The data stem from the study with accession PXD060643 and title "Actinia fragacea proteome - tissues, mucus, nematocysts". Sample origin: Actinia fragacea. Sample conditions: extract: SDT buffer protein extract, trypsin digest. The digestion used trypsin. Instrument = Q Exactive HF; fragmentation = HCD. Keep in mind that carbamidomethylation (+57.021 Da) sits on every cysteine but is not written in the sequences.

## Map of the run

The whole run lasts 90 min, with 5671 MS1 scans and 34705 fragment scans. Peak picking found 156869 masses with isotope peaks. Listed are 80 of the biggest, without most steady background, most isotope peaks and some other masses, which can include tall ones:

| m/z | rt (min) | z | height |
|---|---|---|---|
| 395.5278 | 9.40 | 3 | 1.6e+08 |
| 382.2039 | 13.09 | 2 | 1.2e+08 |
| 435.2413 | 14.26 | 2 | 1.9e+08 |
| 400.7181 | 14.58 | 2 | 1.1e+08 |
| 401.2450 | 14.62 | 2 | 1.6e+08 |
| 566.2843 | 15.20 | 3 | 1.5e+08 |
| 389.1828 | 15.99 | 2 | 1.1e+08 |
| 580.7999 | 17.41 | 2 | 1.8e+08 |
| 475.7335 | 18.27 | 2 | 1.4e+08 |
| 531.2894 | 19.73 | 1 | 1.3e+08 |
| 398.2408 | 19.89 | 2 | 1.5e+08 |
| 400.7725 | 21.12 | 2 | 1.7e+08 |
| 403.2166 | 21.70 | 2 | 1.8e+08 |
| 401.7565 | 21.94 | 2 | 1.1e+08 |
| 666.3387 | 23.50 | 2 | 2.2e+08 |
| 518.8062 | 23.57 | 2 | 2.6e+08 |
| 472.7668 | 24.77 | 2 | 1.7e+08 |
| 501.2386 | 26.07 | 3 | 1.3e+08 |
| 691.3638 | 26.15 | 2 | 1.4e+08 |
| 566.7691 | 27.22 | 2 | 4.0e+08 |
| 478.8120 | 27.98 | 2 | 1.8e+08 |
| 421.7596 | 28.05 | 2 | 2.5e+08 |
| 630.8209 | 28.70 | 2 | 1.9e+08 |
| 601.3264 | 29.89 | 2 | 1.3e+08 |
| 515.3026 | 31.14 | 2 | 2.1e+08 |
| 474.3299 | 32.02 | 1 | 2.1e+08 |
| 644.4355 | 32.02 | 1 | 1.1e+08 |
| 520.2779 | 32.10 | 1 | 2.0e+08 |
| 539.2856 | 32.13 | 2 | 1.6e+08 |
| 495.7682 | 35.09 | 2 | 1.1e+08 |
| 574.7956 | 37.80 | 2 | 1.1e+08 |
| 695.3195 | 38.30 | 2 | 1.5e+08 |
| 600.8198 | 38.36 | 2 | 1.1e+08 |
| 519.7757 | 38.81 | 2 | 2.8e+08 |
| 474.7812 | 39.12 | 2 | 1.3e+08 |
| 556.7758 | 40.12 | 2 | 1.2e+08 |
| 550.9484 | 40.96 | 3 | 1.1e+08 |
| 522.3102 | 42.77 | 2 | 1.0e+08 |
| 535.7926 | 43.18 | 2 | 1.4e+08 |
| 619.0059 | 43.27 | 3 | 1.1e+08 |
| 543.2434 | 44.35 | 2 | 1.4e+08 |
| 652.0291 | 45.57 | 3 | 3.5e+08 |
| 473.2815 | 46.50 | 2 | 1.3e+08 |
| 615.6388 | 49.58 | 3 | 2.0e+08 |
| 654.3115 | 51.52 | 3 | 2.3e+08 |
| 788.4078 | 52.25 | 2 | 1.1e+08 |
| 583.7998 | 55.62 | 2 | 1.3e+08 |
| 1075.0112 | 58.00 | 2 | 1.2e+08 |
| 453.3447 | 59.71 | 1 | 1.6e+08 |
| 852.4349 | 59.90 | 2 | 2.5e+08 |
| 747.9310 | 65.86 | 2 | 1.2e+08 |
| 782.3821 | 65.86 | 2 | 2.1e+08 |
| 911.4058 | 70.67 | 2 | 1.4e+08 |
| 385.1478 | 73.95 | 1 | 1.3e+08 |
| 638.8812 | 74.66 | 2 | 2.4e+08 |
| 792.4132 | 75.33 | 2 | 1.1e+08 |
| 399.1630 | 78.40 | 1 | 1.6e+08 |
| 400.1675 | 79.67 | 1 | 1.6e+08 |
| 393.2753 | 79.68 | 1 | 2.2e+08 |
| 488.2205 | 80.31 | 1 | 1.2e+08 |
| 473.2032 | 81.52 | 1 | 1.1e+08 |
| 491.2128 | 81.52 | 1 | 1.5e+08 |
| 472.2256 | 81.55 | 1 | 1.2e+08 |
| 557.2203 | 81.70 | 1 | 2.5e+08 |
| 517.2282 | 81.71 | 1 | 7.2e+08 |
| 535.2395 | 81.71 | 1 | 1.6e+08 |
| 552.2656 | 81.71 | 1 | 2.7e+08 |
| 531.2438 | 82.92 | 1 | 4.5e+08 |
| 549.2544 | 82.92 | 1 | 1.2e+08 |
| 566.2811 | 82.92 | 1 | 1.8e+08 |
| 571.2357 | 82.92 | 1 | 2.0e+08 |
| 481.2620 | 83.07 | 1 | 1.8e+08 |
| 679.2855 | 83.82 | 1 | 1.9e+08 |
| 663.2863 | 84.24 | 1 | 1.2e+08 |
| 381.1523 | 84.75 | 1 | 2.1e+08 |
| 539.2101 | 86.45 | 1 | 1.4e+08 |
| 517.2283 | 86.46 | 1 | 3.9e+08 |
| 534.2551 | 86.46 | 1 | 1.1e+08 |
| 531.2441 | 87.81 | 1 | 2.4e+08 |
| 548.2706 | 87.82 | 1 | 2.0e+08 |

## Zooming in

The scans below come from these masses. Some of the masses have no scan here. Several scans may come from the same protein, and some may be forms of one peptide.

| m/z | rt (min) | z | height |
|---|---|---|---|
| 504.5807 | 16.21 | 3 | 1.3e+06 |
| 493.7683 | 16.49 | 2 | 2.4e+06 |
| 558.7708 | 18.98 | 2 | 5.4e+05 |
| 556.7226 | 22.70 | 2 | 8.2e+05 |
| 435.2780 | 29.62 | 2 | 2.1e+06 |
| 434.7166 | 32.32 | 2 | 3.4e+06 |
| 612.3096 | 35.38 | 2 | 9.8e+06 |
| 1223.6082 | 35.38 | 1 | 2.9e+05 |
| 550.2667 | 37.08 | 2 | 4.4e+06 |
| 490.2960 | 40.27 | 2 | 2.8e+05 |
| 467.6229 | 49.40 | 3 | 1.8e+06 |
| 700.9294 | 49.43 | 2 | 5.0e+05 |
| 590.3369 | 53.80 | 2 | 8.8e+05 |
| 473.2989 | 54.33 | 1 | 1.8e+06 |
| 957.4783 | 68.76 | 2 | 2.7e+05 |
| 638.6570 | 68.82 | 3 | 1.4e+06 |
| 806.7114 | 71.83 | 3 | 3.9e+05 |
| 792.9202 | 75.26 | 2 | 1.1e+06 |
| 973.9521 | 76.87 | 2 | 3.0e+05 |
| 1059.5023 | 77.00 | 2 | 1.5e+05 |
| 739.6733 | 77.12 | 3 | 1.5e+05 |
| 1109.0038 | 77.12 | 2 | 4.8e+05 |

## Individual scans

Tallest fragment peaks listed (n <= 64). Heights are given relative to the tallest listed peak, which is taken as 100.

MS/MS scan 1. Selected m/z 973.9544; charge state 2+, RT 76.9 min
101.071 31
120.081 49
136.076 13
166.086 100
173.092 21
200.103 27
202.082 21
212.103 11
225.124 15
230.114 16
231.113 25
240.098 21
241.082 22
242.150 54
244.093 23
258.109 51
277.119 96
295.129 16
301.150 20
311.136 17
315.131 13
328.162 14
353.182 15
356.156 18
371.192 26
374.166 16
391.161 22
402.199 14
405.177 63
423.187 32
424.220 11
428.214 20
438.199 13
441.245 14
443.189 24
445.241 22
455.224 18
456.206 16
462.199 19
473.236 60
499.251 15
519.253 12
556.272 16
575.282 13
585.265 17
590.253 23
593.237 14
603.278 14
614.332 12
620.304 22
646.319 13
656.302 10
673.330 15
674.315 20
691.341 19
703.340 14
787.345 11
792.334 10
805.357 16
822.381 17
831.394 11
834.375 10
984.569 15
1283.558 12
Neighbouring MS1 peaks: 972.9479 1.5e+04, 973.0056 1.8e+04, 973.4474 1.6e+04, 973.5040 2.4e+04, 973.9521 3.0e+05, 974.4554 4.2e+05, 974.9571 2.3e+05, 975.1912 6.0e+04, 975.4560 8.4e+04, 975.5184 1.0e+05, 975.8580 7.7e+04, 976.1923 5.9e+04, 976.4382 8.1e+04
Identified fragments:
| m/z | ion |
|---|---|
| 101.071 | immonium Q |
| 120.081 | immonium F |
| 166.086 | y(1) |
| 173.092 | b(2) |
| 200.103 | internal-QA |
| 202.082 | internal-SN |
| 230.114 | internal-QE-CO |
| 240.098 | internal-QE-H2O |
| 242.150 | internal-QI |
| 244.093 | internal-DQ |
| 258.109 | internal-QE |
| 277.119 | y(2)-H2O |
| 295.129 | y(2) |
| 301.150 | internal-SNV |
| 315.131 | internal-DQA |
| 328.162 | internal-QAQ |
| 353.182 | internal-IQE-H2O |
| 356.156 | b(4)-H2O |
| 371.192 | internal-IQE |
| 374.166 | b(4) |
| 391.161 | internal-FDQ |
| 402.199 | internal-TSNV |
| 405.177 | y(3)-H2O |
| 423.187 | y(3) |
| 441.245 | internal-QAQI |
| 443.189 | internal-DQAQ |
| 445.241 | a(5) |
| 455.224 | b(5)-H2O |
| 456.206 | b(5)-NH3 |
| 462.199 | internal-FDQA |
| 473.236 | b(5) |
| 499.251 | internal-QIQE |
| 603.278 | b(6)-NH3 |
| 620.304 | b(6) |
| 646.319 | y(5)-H2O |
| 673.330 | b(7)-H2O |
| 674.315 | b(7)-NH3 |
| 691.341 | b(7) |
| 805.357 | b(8)-NH3 |
| 822.381 | b(8) |
Possible sequences:
- ATSNVFAMFDQAQIQEF - 0.99
From: Myosin regulatory light polypeptide 9-like (LOC116302469, A0A6P8ILE7, Actinia tenebrosa)

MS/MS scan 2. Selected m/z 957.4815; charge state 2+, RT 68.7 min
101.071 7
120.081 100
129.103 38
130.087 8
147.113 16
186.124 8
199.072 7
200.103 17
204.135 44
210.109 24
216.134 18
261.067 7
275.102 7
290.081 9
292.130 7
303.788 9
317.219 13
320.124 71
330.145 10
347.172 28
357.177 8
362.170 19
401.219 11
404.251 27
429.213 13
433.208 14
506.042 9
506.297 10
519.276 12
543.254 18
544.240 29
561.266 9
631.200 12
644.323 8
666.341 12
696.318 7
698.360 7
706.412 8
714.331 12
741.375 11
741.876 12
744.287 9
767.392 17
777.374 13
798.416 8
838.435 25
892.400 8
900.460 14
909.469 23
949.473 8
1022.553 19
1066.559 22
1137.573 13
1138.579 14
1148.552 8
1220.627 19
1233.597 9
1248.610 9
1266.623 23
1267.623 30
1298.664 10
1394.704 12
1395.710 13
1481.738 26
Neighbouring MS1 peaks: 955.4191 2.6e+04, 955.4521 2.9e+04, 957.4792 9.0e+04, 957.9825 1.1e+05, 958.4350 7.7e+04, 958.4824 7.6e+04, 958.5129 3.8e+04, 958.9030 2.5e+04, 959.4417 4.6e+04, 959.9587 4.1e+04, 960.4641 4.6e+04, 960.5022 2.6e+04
Identified fragments:
| m/z | ion |
|---|---|
| 120.081 | immonium F |
| 129.103 | y(1)-H2O |
| 130.087 | y(1)-NH3 |
| 147.113 | y(1) |
| 186.124 | y(2)-H2O |
| 204.135 | y(2) |
| 216.134 | internal-SK |
| 292.130 | a(3) |
| 317.219 | y(3) |
| 320.124 | b(3) |
| 404.251 | y(4) |
| 433.208 | b(4) |
| 519.276 | y(5) |
| 666.341 | y(6) |
| 741.375 | y(14)²⁺ |
| 741.876 | y(14)²⁺ M+1 |
| 767.392 | y(7) |
| 777.374 | b(7) |
| 838.435 | y(8) |
| 892.400 | b(8) |
| 909.469 | y(9) |
| 1022.553 | y(10) |
| 1137.573 | y(11) |
| 1138.579 | y(11) M+1 |
| 1248.610 | b(12) |
| 1266.623 | y(12) |
| 1267.623 | y(12) M+1 |
| 1394.704 | y(13) |
| 1395.710 | y(13) M+1 |
| 1481.738 | y(14) |
Possible sequences:
- DGFISKEDLAATFDSLGK - 0.99
From: a variant or close relative of Myosin regulatory light polypeptide 9-like (LOC116302469, A0A6P8ILE7, Actinia tenebrosa)

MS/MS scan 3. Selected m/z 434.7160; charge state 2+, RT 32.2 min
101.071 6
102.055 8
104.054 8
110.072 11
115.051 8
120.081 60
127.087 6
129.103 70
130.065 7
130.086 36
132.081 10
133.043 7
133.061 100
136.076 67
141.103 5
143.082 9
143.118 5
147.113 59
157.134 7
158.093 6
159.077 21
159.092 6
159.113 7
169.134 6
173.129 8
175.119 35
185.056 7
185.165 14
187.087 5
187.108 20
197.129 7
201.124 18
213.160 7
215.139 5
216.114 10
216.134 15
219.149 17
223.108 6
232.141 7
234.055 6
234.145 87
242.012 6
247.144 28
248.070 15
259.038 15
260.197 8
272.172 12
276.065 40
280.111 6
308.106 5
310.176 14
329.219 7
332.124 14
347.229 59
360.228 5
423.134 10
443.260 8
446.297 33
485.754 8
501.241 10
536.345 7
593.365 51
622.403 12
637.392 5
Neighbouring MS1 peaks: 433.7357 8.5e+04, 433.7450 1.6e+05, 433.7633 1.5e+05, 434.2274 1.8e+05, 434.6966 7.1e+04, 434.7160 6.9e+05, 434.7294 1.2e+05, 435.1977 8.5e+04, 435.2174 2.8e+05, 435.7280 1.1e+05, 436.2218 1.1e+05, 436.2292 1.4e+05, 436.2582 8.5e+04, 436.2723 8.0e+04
Identified fragments:
| m/z | ion |
|---|---|
| 120.081 | immonium F |
| 129.103 | y(1)-H2O |
| 130.086 | y(1)-NH3 |
| 133.043 | immonium C(cam) |
| 147.113 | y(1) |
| 173.129 | internal-LS-CO |
| 185.165 | internal-VL-CO |
| 201.124 | internal-LS |
| 213.160 | internal-VL |
| 215.139 | y(4)-NH3²⁺ |
| 216.134 | y(2)-H2O |
| 219.149 | internal-FV-CO |
| 234.145 | y(2) |
| 247.144 | internal-FV |
| 248.070 | a(2) |
| 276.065 | b(2) |
| 280.111 | internal-CF-CO |
| 308.106 | internal-CF |
| 329.219 | y(3)-H2O |
| 347.229 | y(3) |
| 360.228 | internal-FVL |
| 423.134 | b(3) |
| 446.297 | y(4) |
| 593.365 | y(5) |
Possible sequences:
- DCFVLSK - 0.99
From: Arsenite methyltransferase (LOC116304912, A0A6P8IX11, Actinia tenebrosa)

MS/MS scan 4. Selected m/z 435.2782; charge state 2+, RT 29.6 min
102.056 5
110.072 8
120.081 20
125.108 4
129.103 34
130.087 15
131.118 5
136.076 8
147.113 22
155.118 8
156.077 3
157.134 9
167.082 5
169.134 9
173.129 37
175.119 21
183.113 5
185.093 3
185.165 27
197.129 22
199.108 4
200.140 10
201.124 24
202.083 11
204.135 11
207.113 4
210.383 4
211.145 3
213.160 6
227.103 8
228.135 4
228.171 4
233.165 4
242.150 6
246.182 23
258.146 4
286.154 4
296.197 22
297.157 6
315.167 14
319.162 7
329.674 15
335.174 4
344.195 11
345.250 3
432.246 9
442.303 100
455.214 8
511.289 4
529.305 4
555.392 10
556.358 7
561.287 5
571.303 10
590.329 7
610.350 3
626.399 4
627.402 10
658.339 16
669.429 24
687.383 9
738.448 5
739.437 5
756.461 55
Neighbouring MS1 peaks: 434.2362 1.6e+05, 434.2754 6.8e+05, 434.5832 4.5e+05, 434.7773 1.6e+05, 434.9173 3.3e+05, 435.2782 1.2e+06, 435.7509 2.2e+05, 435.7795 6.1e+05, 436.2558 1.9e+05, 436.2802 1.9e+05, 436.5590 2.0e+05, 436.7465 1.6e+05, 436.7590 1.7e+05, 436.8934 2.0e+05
Identified fragments:
| m/z | ion |
|---|---|
| 129.103 | y(1)-H2O |
| 130.087 | y(1)-NH3 |
| 147.113 | y(1) |
| 169.134 | internal-PV-CO |
| 173.129 | a(2) |
| 183.113 | b(2)-H2O |
| 197.129 | internal-PV |
| 200.140 | internal-NI-CO |
| 201.124 | b(2) |
| 202.083 | internal-SN |
| 211.145 | internal-IP |
| 228.135 | internal-NI |
| 228.171 | y(2)-H2O |
| 246.182 | y(2) |
| 296.197 | internal-PVV |
| 297.157 | b(3)-H2O |
| 315.167 | b(3) |
| 345.250 | y(3) |
| 442.303 | y(4) |
| 555.392 | y(5) |
| 669.429 | y(6) |
| 738.448 | y(7)-H2O |
| 739.437 | y(7)-NH3 |
| 756.461 | y(7) |
Possible sequences:
- LSNIPVVK - 0.99
From: Uncharacterized protein LOC116290579 (LOC116290579, A0A6P8HCY6, Actinia tenebrosa)

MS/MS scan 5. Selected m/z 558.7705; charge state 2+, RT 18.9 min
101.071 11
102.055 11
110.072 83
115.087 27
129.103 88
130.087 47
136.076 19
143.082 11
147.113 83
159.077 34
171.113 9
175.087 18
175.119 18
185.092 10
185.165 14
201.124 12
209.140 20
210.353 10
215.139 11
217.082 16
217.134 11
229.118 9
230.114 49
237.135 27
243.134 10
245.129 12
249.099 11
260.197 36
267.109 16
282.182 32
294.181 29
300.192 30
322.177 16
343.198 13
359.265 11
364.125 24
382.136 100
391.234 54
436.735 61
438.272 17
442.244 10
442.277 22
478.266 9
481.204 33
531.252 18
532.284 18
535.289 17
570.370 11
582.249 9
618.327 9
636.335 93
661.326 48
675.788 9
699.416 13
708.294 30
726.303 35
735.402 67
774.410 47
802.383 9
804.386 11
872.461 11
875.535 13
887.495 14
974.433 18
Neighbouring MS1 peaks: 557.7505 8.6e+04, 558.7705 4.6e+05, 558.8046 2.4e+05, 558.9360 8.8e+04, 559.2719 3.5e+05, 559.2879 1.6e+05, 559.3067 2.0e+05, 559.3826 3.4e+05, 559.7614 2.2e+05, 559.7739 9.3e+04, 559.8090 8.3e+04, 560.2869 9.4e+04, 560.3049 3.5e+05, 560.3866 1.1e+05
Identified fragments: none
Possible sequences: not identified

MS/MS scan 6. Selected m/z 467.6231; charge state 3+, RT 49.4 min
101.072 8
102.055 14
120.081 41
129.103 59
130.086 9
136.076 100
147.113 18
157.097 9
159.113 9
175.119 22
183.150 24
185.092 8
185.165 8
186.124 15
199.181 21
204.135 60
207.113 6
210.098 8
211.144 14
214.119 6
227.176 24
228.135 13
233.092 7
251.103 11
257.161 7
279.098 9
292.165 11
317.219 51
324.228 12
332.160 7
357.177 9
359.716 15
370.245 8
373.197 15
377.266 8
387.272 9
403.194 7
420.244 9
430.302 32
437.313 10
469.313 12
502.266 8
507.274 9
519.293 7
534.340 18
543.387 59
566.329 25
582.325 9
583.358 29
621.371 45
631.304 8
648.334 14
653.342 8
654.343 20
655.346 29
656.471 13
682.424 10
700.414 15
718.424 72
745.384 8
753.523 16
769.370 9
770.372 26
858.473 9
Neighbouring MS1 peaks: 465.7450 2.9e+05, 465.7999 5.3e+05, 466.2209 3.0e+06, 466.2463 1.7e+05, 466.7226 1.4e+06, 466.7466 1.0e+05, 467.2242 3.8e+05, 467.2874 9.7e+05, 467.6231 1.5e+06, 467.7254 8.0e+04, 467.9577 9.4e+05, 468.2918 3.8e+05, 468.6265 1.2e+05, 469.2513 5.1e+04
Identified fragments:
| m/z | ion |
|---|---|
| 101.072 | immonium Q |
| 102.055 | immonium E |
| 129.103 | y(1)-H2O |
| 130.086 | y(1)-NH3 |
| 136.076 | immonium Y |
| 147.113 | y(1) |
| 159.113 | y(3)²⁺ |
| 186.124 | y(2)-H2O |
| 204.135 | y(2) |
| 292.165 | b(2) |
| 317.219 | y(3) |
| 324.228 | internal-PIL |
| 357.177 | internal-VQE |
| 373.197 | b(6)²⁺ |
| 377.266 | y(7)²⁺ |
| 430.302 | y(4) |
| 437.313 | internal-PILL |
| 502.266 | b(4)-NH3 |
| 519.293 | b(4) |
| 543.387 | y(5) |
| 631.304 | b(5)-NH3 |
| 648.334 | b(5) |
| 656.471 | y(6) |
| 745.384 | b(6) |
| 753.523 | y(7) |
| 858.473 | b(7) |
Possible sequences:
- YKVQEPILLLGK - 0.99
From: Small ribosomal subunit protein uS9 (LOC116306822, A0A6P8J007, Actinia tenebrosa)

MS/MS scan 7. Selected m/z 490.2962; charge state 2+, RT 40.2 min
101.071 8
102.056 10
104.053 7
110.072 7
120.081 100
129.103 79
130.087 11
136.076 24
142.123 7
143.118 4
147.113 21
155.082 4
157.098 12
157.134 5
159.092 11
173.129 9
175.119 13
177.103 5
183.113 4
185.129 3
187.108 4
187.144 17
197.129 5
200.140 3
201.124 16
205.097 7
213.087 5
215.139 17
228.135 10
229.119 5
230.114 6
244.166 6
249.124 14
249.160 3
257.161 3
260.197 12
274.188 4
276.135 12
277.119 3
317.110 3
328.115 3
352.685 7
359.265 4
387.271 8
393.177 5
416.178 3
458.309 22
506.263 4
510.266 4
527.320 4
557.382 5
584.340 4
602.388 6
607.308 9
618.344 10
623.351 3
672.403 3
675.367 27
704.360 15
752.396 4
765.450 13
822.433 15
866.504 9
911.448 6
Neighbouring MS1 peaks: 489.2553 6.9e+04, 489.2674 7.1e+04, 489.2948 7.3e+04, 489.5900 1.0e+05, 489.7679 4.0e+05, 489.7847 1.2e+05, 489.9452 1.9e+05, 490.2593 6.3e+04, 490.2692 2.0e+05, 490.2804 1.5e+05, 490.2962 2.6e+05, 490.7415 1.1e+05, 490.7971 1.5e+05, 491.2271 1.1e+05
Identified fragments:
| m/z | ion |
|---|---|
| 101.071 | immonium Q |
| 129.103 | y(1)-H2O |
| 130.087 | y(1)-NH3 |
| 136.076 | immonium Y |
| 147.113 | y(1) |
| 187.144 | a(2) |
| 197.129 | b(2)-H2O |
| 215.139 | b(2) |
| 260.197 | y(2) |
| 393.177 | internal-YTQ |
| 506.263 | internal-YTQI |
| 602.388 | y(5) |
| 607.308 | b(5) |
| 765.450 | y(6) |
| 866.504 | y(7) |
Possible sequences:
- ITYTQILK - 0.99
From: Myosin regulatory light polypeptide 9-like (LOC116302469, A0A6P8ILE7, Actinia tenebrosa)

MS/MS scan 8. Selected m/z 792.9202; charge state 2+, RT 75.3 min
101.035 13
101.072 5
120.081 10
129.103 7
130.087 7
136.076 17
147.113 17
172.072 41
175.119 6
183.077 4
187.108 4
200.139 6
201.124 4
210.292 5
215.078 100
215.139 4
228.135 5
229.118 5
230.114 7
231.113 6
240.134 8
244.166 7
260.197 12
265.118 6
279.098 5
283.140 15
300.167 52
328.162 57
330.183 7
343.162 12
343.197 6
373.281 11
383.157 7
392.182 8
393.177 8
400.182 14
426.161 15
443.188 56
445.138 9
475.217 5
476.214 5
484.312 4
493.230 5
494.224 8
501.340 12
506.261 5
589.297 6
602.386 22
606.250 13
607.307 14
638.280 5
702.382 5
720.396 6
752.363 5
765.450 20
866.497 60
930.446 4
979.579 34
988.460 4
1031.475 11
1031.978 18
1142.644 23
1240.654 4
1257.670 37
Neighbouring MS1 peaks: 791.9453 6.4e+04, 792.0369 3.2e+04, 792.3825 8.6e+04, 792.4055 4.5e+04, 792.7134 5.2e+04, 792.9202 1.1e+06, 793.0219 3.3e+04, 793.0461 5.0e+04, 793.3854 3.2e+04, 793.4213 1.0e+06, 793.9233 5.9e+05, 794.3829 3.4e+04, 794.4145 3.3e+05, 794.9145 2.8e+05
Against scan 7, this peptide measures about 605.25 Da heavier. Shared peaks include that scan's y(1), y(2), y(5), y(6) and y(7).
Identified fragments:
| m/z | ion |
|---|---|
| 101.035 | b(1) |
| 101.072 | immonium Q |
| 129.103 | y(1)-H2O |
| 130.087 | y(1)-NH3 |
| 136.076 | immonium Y |
| 147.113 | y(1) |
| 200.139 | internal-NI-CO |
| 201.124 | internal-ID-CO |
| 215.078 | b(2) |
| 215.139 | internal-IT |
| 228.135 | internal-NI |
| 229.118 | internal-ID |
| 230.114 | internal-TQ |
| 260.197 | y(2) |
| 265.118 | internal-TY |
| 279.098 | internal-DY |
| 300.167 | a(3) |
| 328.162 | b(3) |
| 343.162 | internal-NID |
| 343.197 | internal-TQI |
| 373.281 | y(3) |
| 392.182 | internal-IDY |
| 393.177 | internal-YTQ |
| 426.161 | b(4)-NH3 |
| 443.188 | b(4) |
| 484.312 | y(4)-NH3 |
| 493.230 | internal-DYIT |
| 494.224 | internal-TYTQ |
| 501.340 | y(4) |
| 506.261 | internal-YTQI |
| 602.386 | y(5) |
| 606.250 | b(5) |
| 765.450 | y(6) |
| 866.497 | y(7) |
| 979.579 | y(8) |
| 1142.644 | y(9) |
| 1240.654 | y(10)-NH3 |
| 1257.670 | y(10) |
Possible sequences:
- [Carbamyl]-GNIDYITYTQILK - 0.90
From: Myosin regulatory light polypeptide 9-like (LOC116302469, A0A6P8ILE7, Actinia tenebrosa)

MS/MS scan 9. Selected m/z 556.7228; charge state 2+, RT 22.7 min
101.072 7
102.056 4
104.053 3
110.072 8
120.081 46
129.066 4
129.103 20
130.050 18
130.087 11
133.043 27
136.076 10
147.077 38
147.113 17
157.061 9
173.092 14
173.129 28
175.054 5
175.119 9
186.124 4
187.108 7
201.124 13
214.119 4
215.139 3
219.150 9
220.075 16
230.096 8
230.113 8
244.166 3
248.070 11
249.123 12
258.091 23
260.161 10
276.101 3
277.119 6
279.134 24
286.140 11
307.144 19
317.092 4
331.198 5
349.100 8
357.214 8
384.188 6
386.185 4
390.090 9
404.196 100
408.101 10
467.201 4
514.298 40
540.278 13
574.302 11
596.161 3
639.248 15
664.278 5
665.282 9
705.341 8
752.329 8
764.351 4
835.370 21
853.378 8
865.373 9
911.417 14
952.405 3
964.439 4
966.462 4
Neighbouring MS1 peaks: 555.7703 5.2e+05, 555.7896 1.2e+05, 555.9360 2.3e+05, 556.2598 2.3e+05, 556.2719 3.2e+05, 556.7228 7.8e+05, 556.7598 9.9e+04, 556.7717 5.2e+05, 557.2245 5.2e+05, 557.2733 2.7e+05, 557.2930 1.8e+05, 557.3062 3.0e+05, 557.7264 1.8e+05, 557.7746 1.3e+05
Identified fragments:
| m/z | ion |
|---|---|
| 104.053 | immonium M |
| 129.103 | y(1)-H2O |
| 130.087 | y(1)-NH3 |
| 133.043 | a(1) |
| 147.113 | y(1) |
| 220.075 | a(2) |
| 248.070 | b(2) |
| 307.144 | y(2) |
| 349.100 | internal-CMG |
| 386.185 | y(3)-H2O |
| 390.090 | b(3)-H2O |
| 404.196 | y(3) |
| 408.101 | b(3) |
| 574.302 | y(5) |
| 596.161 | b(5) |
| 705.341 | y(6) |
| 865.373 | y(7) |
| 952.405 | y(8) |
Possible sequences:
- CSCMGIPCK - 0.99
From: Uncharacterized protein LOC116297518 (LOC116297518, A0A6P8I943, Actinia tenebrosa)

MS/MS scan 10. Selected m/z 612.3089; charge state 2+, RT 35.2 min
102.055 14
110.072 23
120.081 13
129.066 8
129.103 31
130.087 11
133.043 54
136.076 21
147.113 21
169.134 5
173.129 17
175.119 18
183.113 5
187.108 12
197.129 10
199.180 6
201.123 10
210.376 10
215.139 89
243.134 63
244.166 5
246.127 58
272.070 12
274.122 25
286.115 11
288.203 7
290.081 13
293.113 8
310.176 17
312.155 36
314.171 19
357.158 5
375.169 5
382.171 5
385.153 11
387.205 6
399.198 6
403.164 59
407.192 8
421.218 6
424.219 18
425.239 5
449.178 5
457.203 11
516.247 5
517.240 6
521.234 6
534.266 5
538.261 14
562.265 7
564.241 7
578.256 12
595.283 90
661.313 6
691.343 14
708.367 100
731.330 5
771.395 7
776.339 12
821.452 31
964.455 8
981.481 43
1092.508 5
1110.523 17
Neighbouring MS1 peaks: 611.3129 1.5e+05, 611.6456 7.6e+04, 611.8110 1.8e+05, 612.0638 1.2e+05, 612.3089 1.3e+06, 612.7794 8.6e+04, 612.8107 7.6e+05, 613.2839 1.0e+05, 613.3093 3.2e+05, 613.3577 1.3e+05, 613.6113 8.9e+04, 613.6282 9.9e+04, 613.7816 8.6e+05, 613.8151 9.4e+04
Identified fragments:
| m/z | ion |
|---|---|
| 102.055 | immonium E |
| 129.103 | y(1)-H2O |
| 130.087 | y(1)-NH3 |
| 133.043 | immonium C(cam) |
| 136.076 | immonium Y |
| 147.113 | y(1) |
| 215.139 | a(2) |
| 243.134 | b(2) |
| 246.127 | internal-CI-CO |
| 272.070 | internal-EC-H2O |
| 274.122 | internal-CI |
| 286.115 | internal-GNN |
| 290.081 | internal-EC |
| 310.176 | y(2) |
| 375.169 | a(3) |
| 385.153 | b(3)-H2O |
| 387.205 | internal-CIL |
| 399.198 | internal-LGNN |
| 403.164 | b(3) |
| 407.192 | y(3)-NH3 |
| 424.219 | y(3) |
| 449.178 | internal-GNNY |
| 516.247 | b(4) |
| 521.234 | y(4)-NH3 |
| 538.261 | y(4) |
| 578.256 | y(5)-NH3 |
| 595.283 | y(5) |
| 691.343 | y(6)-NH3 |
| 708.367 | y(6) |
| 821.452 | y(7) |
| 964.455 | y(8)-NH3 |
| 981.481 | y(8) |
| 1092.508 | y(9)-H2O |
| 1110.523 | y(9) |
Possible sequences:
- IECILGNNYK - 0.99
From: SH3 domain-binding glutamic acid-rich-like protein 3 (LOC116303172, A0A6P8IQ09, Actinia tenebrosa)

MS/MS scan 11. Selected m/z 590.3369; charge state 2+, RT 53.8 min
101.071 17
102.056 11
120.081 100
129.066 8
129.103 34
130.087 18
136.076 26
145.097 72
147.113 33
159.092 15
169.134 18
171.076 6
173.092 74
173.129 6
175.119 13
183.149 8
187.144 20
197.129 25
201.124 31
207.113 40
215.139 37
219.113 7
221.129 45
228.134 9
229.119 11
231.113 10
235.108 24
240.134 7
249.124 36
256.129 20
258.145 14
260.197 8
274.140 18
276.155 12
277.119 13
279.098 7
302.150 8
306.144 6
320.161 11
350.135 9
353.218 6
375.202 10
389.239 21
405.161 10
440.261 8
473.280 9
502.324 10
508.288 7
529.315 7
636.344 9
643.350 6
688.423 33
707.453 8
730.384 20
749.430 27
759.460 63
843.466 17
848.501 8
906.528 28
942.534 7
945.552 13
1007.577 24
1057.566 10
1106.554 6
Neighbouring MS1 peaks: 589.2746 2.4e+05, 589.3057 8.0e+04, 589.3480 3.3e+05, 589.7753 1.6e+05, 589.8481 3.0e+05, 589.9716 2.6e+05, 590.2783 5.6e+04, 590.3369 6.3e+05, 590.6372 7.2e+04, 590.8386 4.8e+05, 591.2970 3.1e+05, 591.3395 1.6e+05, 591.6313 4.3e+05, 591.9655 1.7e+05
Identified fragments:
| m/z | ion |
|---|---|
| 102.056 | immonium E |
| 120.081 | immonium F |
| 129.103 | y(1)-H2O |
| 130.087 | y(1)-NH3 |
| 145.097 | a(2) |
| 147.113 | y(1) |
| 173.092 | b(2) |
| 173.129 | internal-SI-CO |
| 201.124 | internal-SI |
| 219.113 | internal-FA |
| 221.129 | internal-TF-CO |
| 231.113 | internal-TF-H2O |
| 249.124 | internal-TF |
| 256.129 | b(3)-H2O |
| 258.145 | y(2)-H2O |
| 274.140 | b(3) |
| 276.155 | y(2) |
| 302.150 | internal-ATF-H2O |
| 320.161 | internal-ATF |
| 389.239 | y(3) |
| 502.324 | y(4) |
| 688.423 | y(6) |
| 759.460 | y(7) |
| 906.528 | y(8) |
| 1007.577 | y(9) |
Possible sequences:
- TATFAVSILEK - 0.99
From: RNA helicase (LOC116293930, A0A6P8HNP3, Actinia tenebrosa)

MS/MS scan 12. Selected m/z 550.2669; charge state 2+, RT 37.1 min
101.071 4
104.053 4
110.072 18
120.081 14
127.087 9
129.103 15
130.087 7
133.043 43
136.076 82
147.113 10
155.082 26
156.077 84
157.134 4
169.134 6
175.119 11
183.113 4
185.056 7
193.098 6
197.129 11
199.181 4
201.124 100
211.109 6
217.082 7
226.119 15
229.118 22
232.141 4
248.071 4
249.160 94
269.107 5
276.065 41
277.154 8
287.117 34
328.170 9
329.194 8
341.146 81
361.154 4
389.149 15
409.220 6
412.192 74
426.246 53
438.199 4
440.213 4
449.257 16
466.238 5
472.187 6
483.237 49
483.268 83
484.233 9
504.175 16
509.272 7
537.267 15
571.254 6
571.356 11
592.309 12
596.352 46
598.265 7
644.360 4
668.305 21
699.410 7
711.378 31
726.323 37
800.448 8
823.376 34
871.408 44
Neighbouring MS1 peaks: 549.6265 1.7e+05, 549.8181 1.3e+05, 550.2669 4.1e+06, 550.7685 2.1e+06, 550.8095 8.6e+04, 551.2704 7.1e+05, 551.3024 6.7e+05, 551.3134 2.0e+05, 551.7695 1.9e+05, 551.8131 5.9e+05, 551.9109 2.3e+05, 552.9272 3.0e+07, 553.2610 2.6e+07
Identified fragments:
| m/z | ion |
|---|---|
| 133.043 | immonium C(cam) |
| 175.119 | y(1) |
| 201.124 | a(2) |
| 211.109 | b(2)-H2O |
| 229.118 | b(2) |
| 232.141 | y(2) |
| 329.194 | y(3) |
| 361.154 | a(3) |
| 389.149 | b(3) |
| 409.220 | y(4)-NH3 |
| 426.246 | y(4) |
| 466.238 | y(5)-NH3 |
| 483.268 | y(5) |
| 484.233 | y(9)-NH3²⁺ |
| 504.175 | b(4) |
| 596.352 | y(6) |
| 711.378 | y(7) |
| 871.408 | y(8) |
Possible sequences:
- DICDLGPPGR - 0.99
From: Uncharacterized protein LOC116297518 (LOC116297518, A0A6P8I943, Actinia tenebrosa)

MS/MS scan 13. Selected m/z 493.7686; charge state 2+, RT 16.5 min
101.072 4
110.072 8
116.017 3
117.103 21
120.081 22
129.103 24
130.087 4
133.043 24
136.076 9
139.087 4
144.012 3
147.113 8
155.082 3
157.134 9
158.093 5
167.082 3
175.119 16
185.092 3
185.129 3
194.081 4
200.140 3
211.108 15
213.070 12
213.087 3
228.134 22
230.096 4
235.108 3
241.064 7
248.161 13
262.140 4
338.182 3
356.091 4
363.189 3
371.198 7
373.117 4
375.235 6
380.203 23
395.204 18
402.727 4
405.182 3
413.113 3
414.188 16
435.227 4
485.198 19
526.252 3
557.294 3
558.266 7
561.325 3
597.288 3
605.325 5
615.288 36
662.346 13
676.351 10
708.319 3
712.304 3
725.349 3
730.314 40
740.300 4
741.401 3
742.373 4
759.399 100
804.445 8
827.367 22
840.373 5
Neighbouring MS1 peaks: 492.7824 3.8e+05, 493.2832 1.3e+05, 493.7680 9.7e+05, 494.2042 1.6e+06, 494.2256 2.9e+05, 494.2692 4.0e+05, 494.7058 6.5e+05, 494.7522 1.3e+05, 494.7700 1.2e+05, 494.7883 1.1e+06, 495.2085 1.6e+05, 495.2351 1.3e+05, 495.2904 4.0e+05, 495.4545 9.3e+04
Identified fragments:
| m/z | ion |
|---|---|
| 101.072 | immonium Q |
| 158.093 | y(1)-NH3 |
| 175.119 | y(1) |
| 200.140 | a(2) |
| 211.108 | b(2)-NH3 |
| 228.134 | b(2) |
| 371.198 | y(7)-H2O²⁺ |
| 375.235 | y(3) |
| 380.203 | y(7)²⁺ |
| 435.227 | y(8)-H2O²⁺ |
| 605.325 | y(5) |
| 662.346 | y(6) |
| 742.373 | y(7)-NH3 |
| 759.399 | y(7) |
Possible sequences:
- VQPGTESLR - 0.99
From: Charged multivesicular body protein 1a-like (LOC116292483, A0A6P8HGY5, Actinia tenebrosa)

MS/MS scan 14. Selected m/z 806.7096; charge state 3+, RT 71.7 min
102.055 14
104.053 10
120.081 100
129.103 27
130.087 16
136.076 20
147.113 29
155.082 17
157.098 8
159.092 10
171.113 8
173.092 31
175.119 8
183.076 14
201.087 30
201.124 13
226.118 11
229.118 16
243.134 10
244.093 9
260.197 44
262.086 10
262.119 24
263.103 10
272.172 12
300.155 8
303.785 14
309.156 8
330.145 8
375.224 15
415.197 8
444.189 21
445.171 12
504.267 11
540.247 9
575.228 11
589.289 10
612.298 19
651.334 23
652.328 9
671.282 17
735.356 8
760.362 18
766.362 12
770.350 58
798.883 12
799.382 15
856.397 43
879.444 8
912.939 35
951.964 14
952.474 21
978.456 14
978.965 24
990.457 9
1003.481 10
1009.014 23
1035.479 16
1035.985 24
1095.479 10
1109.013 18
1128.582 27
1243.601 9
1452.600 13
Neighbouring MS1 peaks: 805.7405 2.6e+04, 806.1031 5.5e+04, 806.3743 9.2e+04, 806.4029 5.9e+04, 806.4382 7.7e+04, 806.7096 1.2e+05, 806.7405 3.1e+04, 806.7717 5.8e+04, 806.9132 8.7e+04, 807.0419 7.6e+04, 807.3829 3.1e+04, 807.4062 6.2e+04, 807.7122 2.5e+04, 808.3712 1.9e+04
Identified fragments:
| m/z | ion |
|---|---|
| 102.055 | a(1) |
| 104.053 | immonium M |
| 120.081 | immonium F |
| 129.103 | y(1)-H2O |
| 130.087 | y(1)-NH3 |
| 147.113 | y(1) |
| 173.092 | a(2) |
| 183.076 | b(2)-H2O |
| 201.087 | b(2) |
| 201.124 | internal-ID-CO |
| 229.118 | internal-ID |
| 244.093 | internal-DQ |
| 260.197 | y(2) |
| 262.119 | internal-FN |
| 263.103 | internal-DF |
| 330.145 | b(3)-H2O |
| 375.224 | y(3) |
| 444.189 | b(4)-H2O |
| 445.171 | b(4)-NH3 |
| 504.267 | y(4) |
| 575.228 | b(5)-H2O |
| 651.334 | y(5) |
| 766.362 | y(6) |
| 798.883 | y(13)²⁺ |
| 799.382 | y(13)²⁺ M+1 |
| 856.397 | y(14)²⁺ |
| 879.444 | y(7) |
| 912.939 | y(15)²⁺ |
| 978.456 | y(16)²⁺ |
| 978.965 | y(16)²⁺ M+1 |
| 1035.479 | y(17)²⁺ |
| 1035.985 | y(17)²⁺ M+1 |
| 1109.013 | y(18)²⁺ |
Possible sequences:
- EAFNMIDQNRDGFIDFEDLK as its M+1 isotope - 0.99
From: Myosin regulatory light polypeptide 9-like (LOC116302469, A0A6P8ILE7, Actinia tenebrosa)

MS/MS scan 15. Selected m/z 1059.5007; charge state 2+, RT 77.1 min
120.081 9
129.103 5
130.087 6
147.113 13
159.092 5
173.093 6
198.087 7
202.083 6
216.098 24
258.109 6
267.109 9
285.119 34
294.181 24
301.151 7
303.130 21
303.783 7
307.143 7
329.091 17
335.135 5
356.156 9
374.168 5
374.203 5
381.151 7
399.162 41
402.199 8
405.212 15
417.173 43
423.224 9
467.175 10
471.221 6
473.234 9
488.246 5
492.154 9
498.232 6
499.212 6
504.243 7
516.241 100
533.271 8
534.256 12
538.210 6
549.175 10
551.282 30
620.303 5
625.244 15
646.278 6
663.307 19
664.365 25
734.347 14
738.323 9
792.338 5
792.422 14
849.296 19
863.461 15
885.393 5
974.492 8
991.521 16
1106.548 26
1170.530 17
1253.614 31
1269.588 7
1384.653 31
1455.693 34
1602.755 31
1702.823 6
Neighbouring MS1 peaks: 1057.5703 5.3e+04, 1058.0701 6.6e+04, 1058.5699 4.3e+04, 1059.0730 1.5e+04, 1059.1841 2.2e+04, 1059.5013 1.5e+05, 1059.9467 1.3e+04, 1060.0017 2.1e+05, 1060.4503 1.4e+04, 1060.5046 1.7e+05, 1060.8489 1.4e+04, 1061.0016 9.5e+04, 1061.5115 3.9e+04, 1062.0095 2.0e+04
Identified fragments:
| m/z | ion |
|---|---|
| 120.081 | immonium F |
| 129.103 | y(1)-H2O |
| 130.087 | y(1)-NH3 |
| 147.113 | y(1) |
| 198.087 | b(2)-H2O |
| 202.083 | internal-SN |
| 216.098 | b(2) |
| 258.109 | internal-QE |
| 285.119 | b(3)-H2O |
| 294.181 | y(2) |
| 301.151 | internal-SNV |
| 303.130 | b(3) |
| 399.162 | b(4)-H2O |
| 402.199 | internal-TSNV |
| 405.212 | y(3)-H2O |
| 417.173 | b(4) |
| 423.224 | y(3) |
| 488.246 | a(5) |
| 498.232 | b(5)-H2O |
| 499.212 | b(5)-NH3 |
| 516.241 | b(5) |
| 533.271 | y(4)-H2O |
| 534.256 | y(4)-NH3 |
| 551.282 | y(4) |
| 646.278 | b(6)-NH3 |
| 663.307 | b(6) |
| 664.365 | y(5) |
| 734.347 | b(7) |
| 792.422 | y(6) |
| 863.461 | y(7) |
| 974.492 | y(8)-NH3 |
| 991.521 | y(8) |
| 1106.548 | y(9) |
| 1253.614 | y(10) |
| 1384.653 | y(11) |
| 1455.693 | y(12) |
| 1602.755 | y(13) |
Possible sequences:
- [Carbamyl]-ATSNVFAMFDQAQIQEFK - 0.90
From: Myosin regulatory light polypeptide 9-like (LOC116302469, A0A6P8ILE7, Actinia tenebrosa)

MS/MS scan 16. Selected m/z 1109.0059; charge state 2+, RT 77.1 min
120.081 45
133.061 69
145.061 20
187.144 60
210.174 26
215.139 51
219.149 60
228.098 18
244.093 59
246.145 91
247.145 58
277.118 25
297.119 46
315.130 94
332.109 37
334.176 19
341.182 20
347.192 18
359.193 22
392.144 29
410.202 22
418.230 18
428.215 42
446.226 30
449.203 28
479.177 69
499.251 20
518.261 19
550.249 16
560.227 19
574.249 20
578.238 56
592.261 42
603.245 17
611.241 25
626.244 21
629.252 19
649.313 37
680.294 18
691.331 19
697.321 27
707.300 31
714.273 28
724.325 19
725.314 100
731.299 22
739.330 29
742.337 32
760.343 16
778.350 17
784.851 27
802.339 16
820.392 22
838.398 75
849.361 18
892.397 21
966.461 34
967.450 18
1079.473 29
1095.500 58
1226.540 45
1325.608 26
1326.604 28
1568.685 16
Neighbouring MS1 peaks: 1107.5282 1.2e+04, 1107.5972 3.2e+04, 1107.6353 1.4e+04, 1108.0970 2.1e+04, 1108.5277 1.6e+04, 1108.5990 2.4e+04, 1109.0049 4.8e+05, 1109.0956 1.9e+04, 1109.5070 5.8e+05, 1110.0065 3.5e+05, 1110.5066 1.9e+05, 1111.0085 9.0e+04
Identified fragments:
| m/z | ion |
|---|---|
| 120.081 | immonium F |
| 133.061 | y(1) |
| 145.061 | internal-SG |
| 187.144 | internal-TI-CO |
| 215.139 | internal-TI |
| 219.149 | a(2) |
| 244.093 | internal-NE |
| 246.145 | y(2) |
| 247.145 | b(2) |
| 277.118 | internal-EF |
| 297.119 | internal-NEA-H2O |
| 315.130 | internal-NEA |
| 332.109 | internal-SDE |
| 334.176 | b(3) |
| 347.192 | y(3) |
| 359.193 | internal-GSTI |
| 392.144 | internal-DEF |
| 449.203 | b(4) |
| 479.177 | internal-SDEF |
| 518.261 | internal-EFIQ |
| 649.313 | y(7) |
| 697.321 | a(6) |
| 707.300 | b(6)-H2O |
| 725.314 | b(6) |
| 760.343 | y(8)-H2O |
| 778.350 | y(8) |
| 820.392 | b(7)-H2O |
| 838.398 | b(7) |
| 892.397 | y(9) |
| 966.461 | b(8) |
| 1095.500 | b(9) |
| 1226.540 | b(10) |
| 1325.608 | b(11) |
| 1326.604 | b(11) M+1 |
| 1568.685 | b(13) |
Possible sequences:
- FVSDEFIQEMVNEASGSTIN - 0.99
From: Myosin regulatory light polypeptide 9-like (LOC116302469, A0A6P8ILE7, Actinia tenebrosa)

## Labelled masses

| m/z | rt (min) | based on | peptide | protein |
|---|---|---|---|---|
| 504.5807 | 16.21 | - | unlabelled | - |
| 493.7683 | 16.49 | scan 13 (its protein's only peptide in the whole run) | VQPGTESLR | Charged multivesicular body protein 1a-like (A0A6P8HGY5) (rests on one peptide) |
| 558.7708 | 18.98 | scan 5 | unlabelled | - |
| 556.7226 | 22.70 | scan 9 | CSCMGIPCK | Uncharacterized protein LOC116297518 (A0A6P8I943) |
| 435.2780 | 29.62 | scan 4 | LSNIPVVK | Uncharacterized protein LOC116290579 (A0A6P8HCY6) |
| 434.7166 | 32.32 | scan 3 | DCFVLSK | Arsenite methyltransferase (A0A6P8IX11) |
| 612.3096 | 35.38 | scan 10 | IECILGNNYK | SH3 domain-binding glutamic acid-rich-like protein 3 (A0A6P8IQ09) |
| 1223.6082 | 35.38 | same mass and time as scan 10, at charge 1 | IECILGNNYK | SH3 domain-binding glutamic acid-rich-like protein 3 (A0A6P8IQ09) |
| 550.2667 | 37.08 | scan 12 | DICDLGPPGR | Uncharacterized protein LOC116297518 (A0A6P8I943) |
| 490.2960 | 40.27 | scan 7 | ITYTQILK | Myosin regulatory light polypeptide 9-like (A0A6P8ILE7) |
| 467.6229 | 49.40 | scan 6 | YKVQEPILLLGK | Small ribosomal subunit protein uS9 (A0A6P8J007) |
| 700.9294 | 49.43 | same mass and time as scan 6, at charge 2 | YKVQEPILLLGK | Small ribosomal subunit protein uS9 (A0A6P8J007) |
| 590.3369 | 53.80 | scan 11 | TATFAVSILEK | RNA helicase (A0A6P8HNP3) |
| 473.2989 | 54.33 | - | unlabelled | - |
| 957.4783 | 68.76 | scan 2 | DGFISKEDLAATFDSLGK | a variant or close relative of Myosin regulatory light polypeptide 9-like (A0A6P8ILE7) |
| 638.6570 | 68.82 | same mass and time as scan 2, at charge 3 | DGFISKEDLAATFDSLGK | a variant or close relative of Myosin regulatory light polypeptide 9-like (A0A6P8ILE7) |
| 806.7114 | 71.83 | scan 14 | EAFNMIDQNRDGFIDFEDLK as its M+1 isotope | Myosin regulatory light polypeptide 9-like (A0A6P8ILE7) |
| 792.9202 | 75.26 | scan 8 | [Carbamyl]-GNIDYITYTQILK | Myosin regulatory light polypeptide 9-like (A0A6P8ILE7) |
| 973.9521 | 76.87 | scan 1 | ATSNVFAMFDQAQIQEF | Myosin regulatory light polypeptide 9-like (A0A6P8ILE7) |
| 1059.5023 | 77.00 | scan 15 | [Carbamyl]-ATSNVFAMFDQAQIQEFK | Myosin regulatory light polypeptide 9-like (A0A6P8ILE7) |
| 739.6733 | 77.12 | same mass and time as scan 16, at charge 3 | FVSDEFIQEMVNEASGSTIN | Myosin regulatory light polypeptide 9-like (A0A6P8ILE7) |
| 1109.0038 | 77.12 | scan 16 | FVSDEFIQEMVNEASGSTIN | Myosin regulatory light polypeptide 9-like (A0A6P8ILE7) |

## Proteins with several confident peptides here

- Scans 1, 2, 7, 8, 14, 15 and 16: 7 peptides of Myosin regulatory light polypeptide 9-like (LOC116302469, A0A6P8ILE7, Actinia tenebrosa) or of its close relatives.
- Scans 9 and 12: 2 peptides of Uncharacterized protein LOC116297518 (LOC116297518, A0A6P8I943, Actinia tenebrosa). These scans cover residues 23-32 and 66-74 of its 272 residues.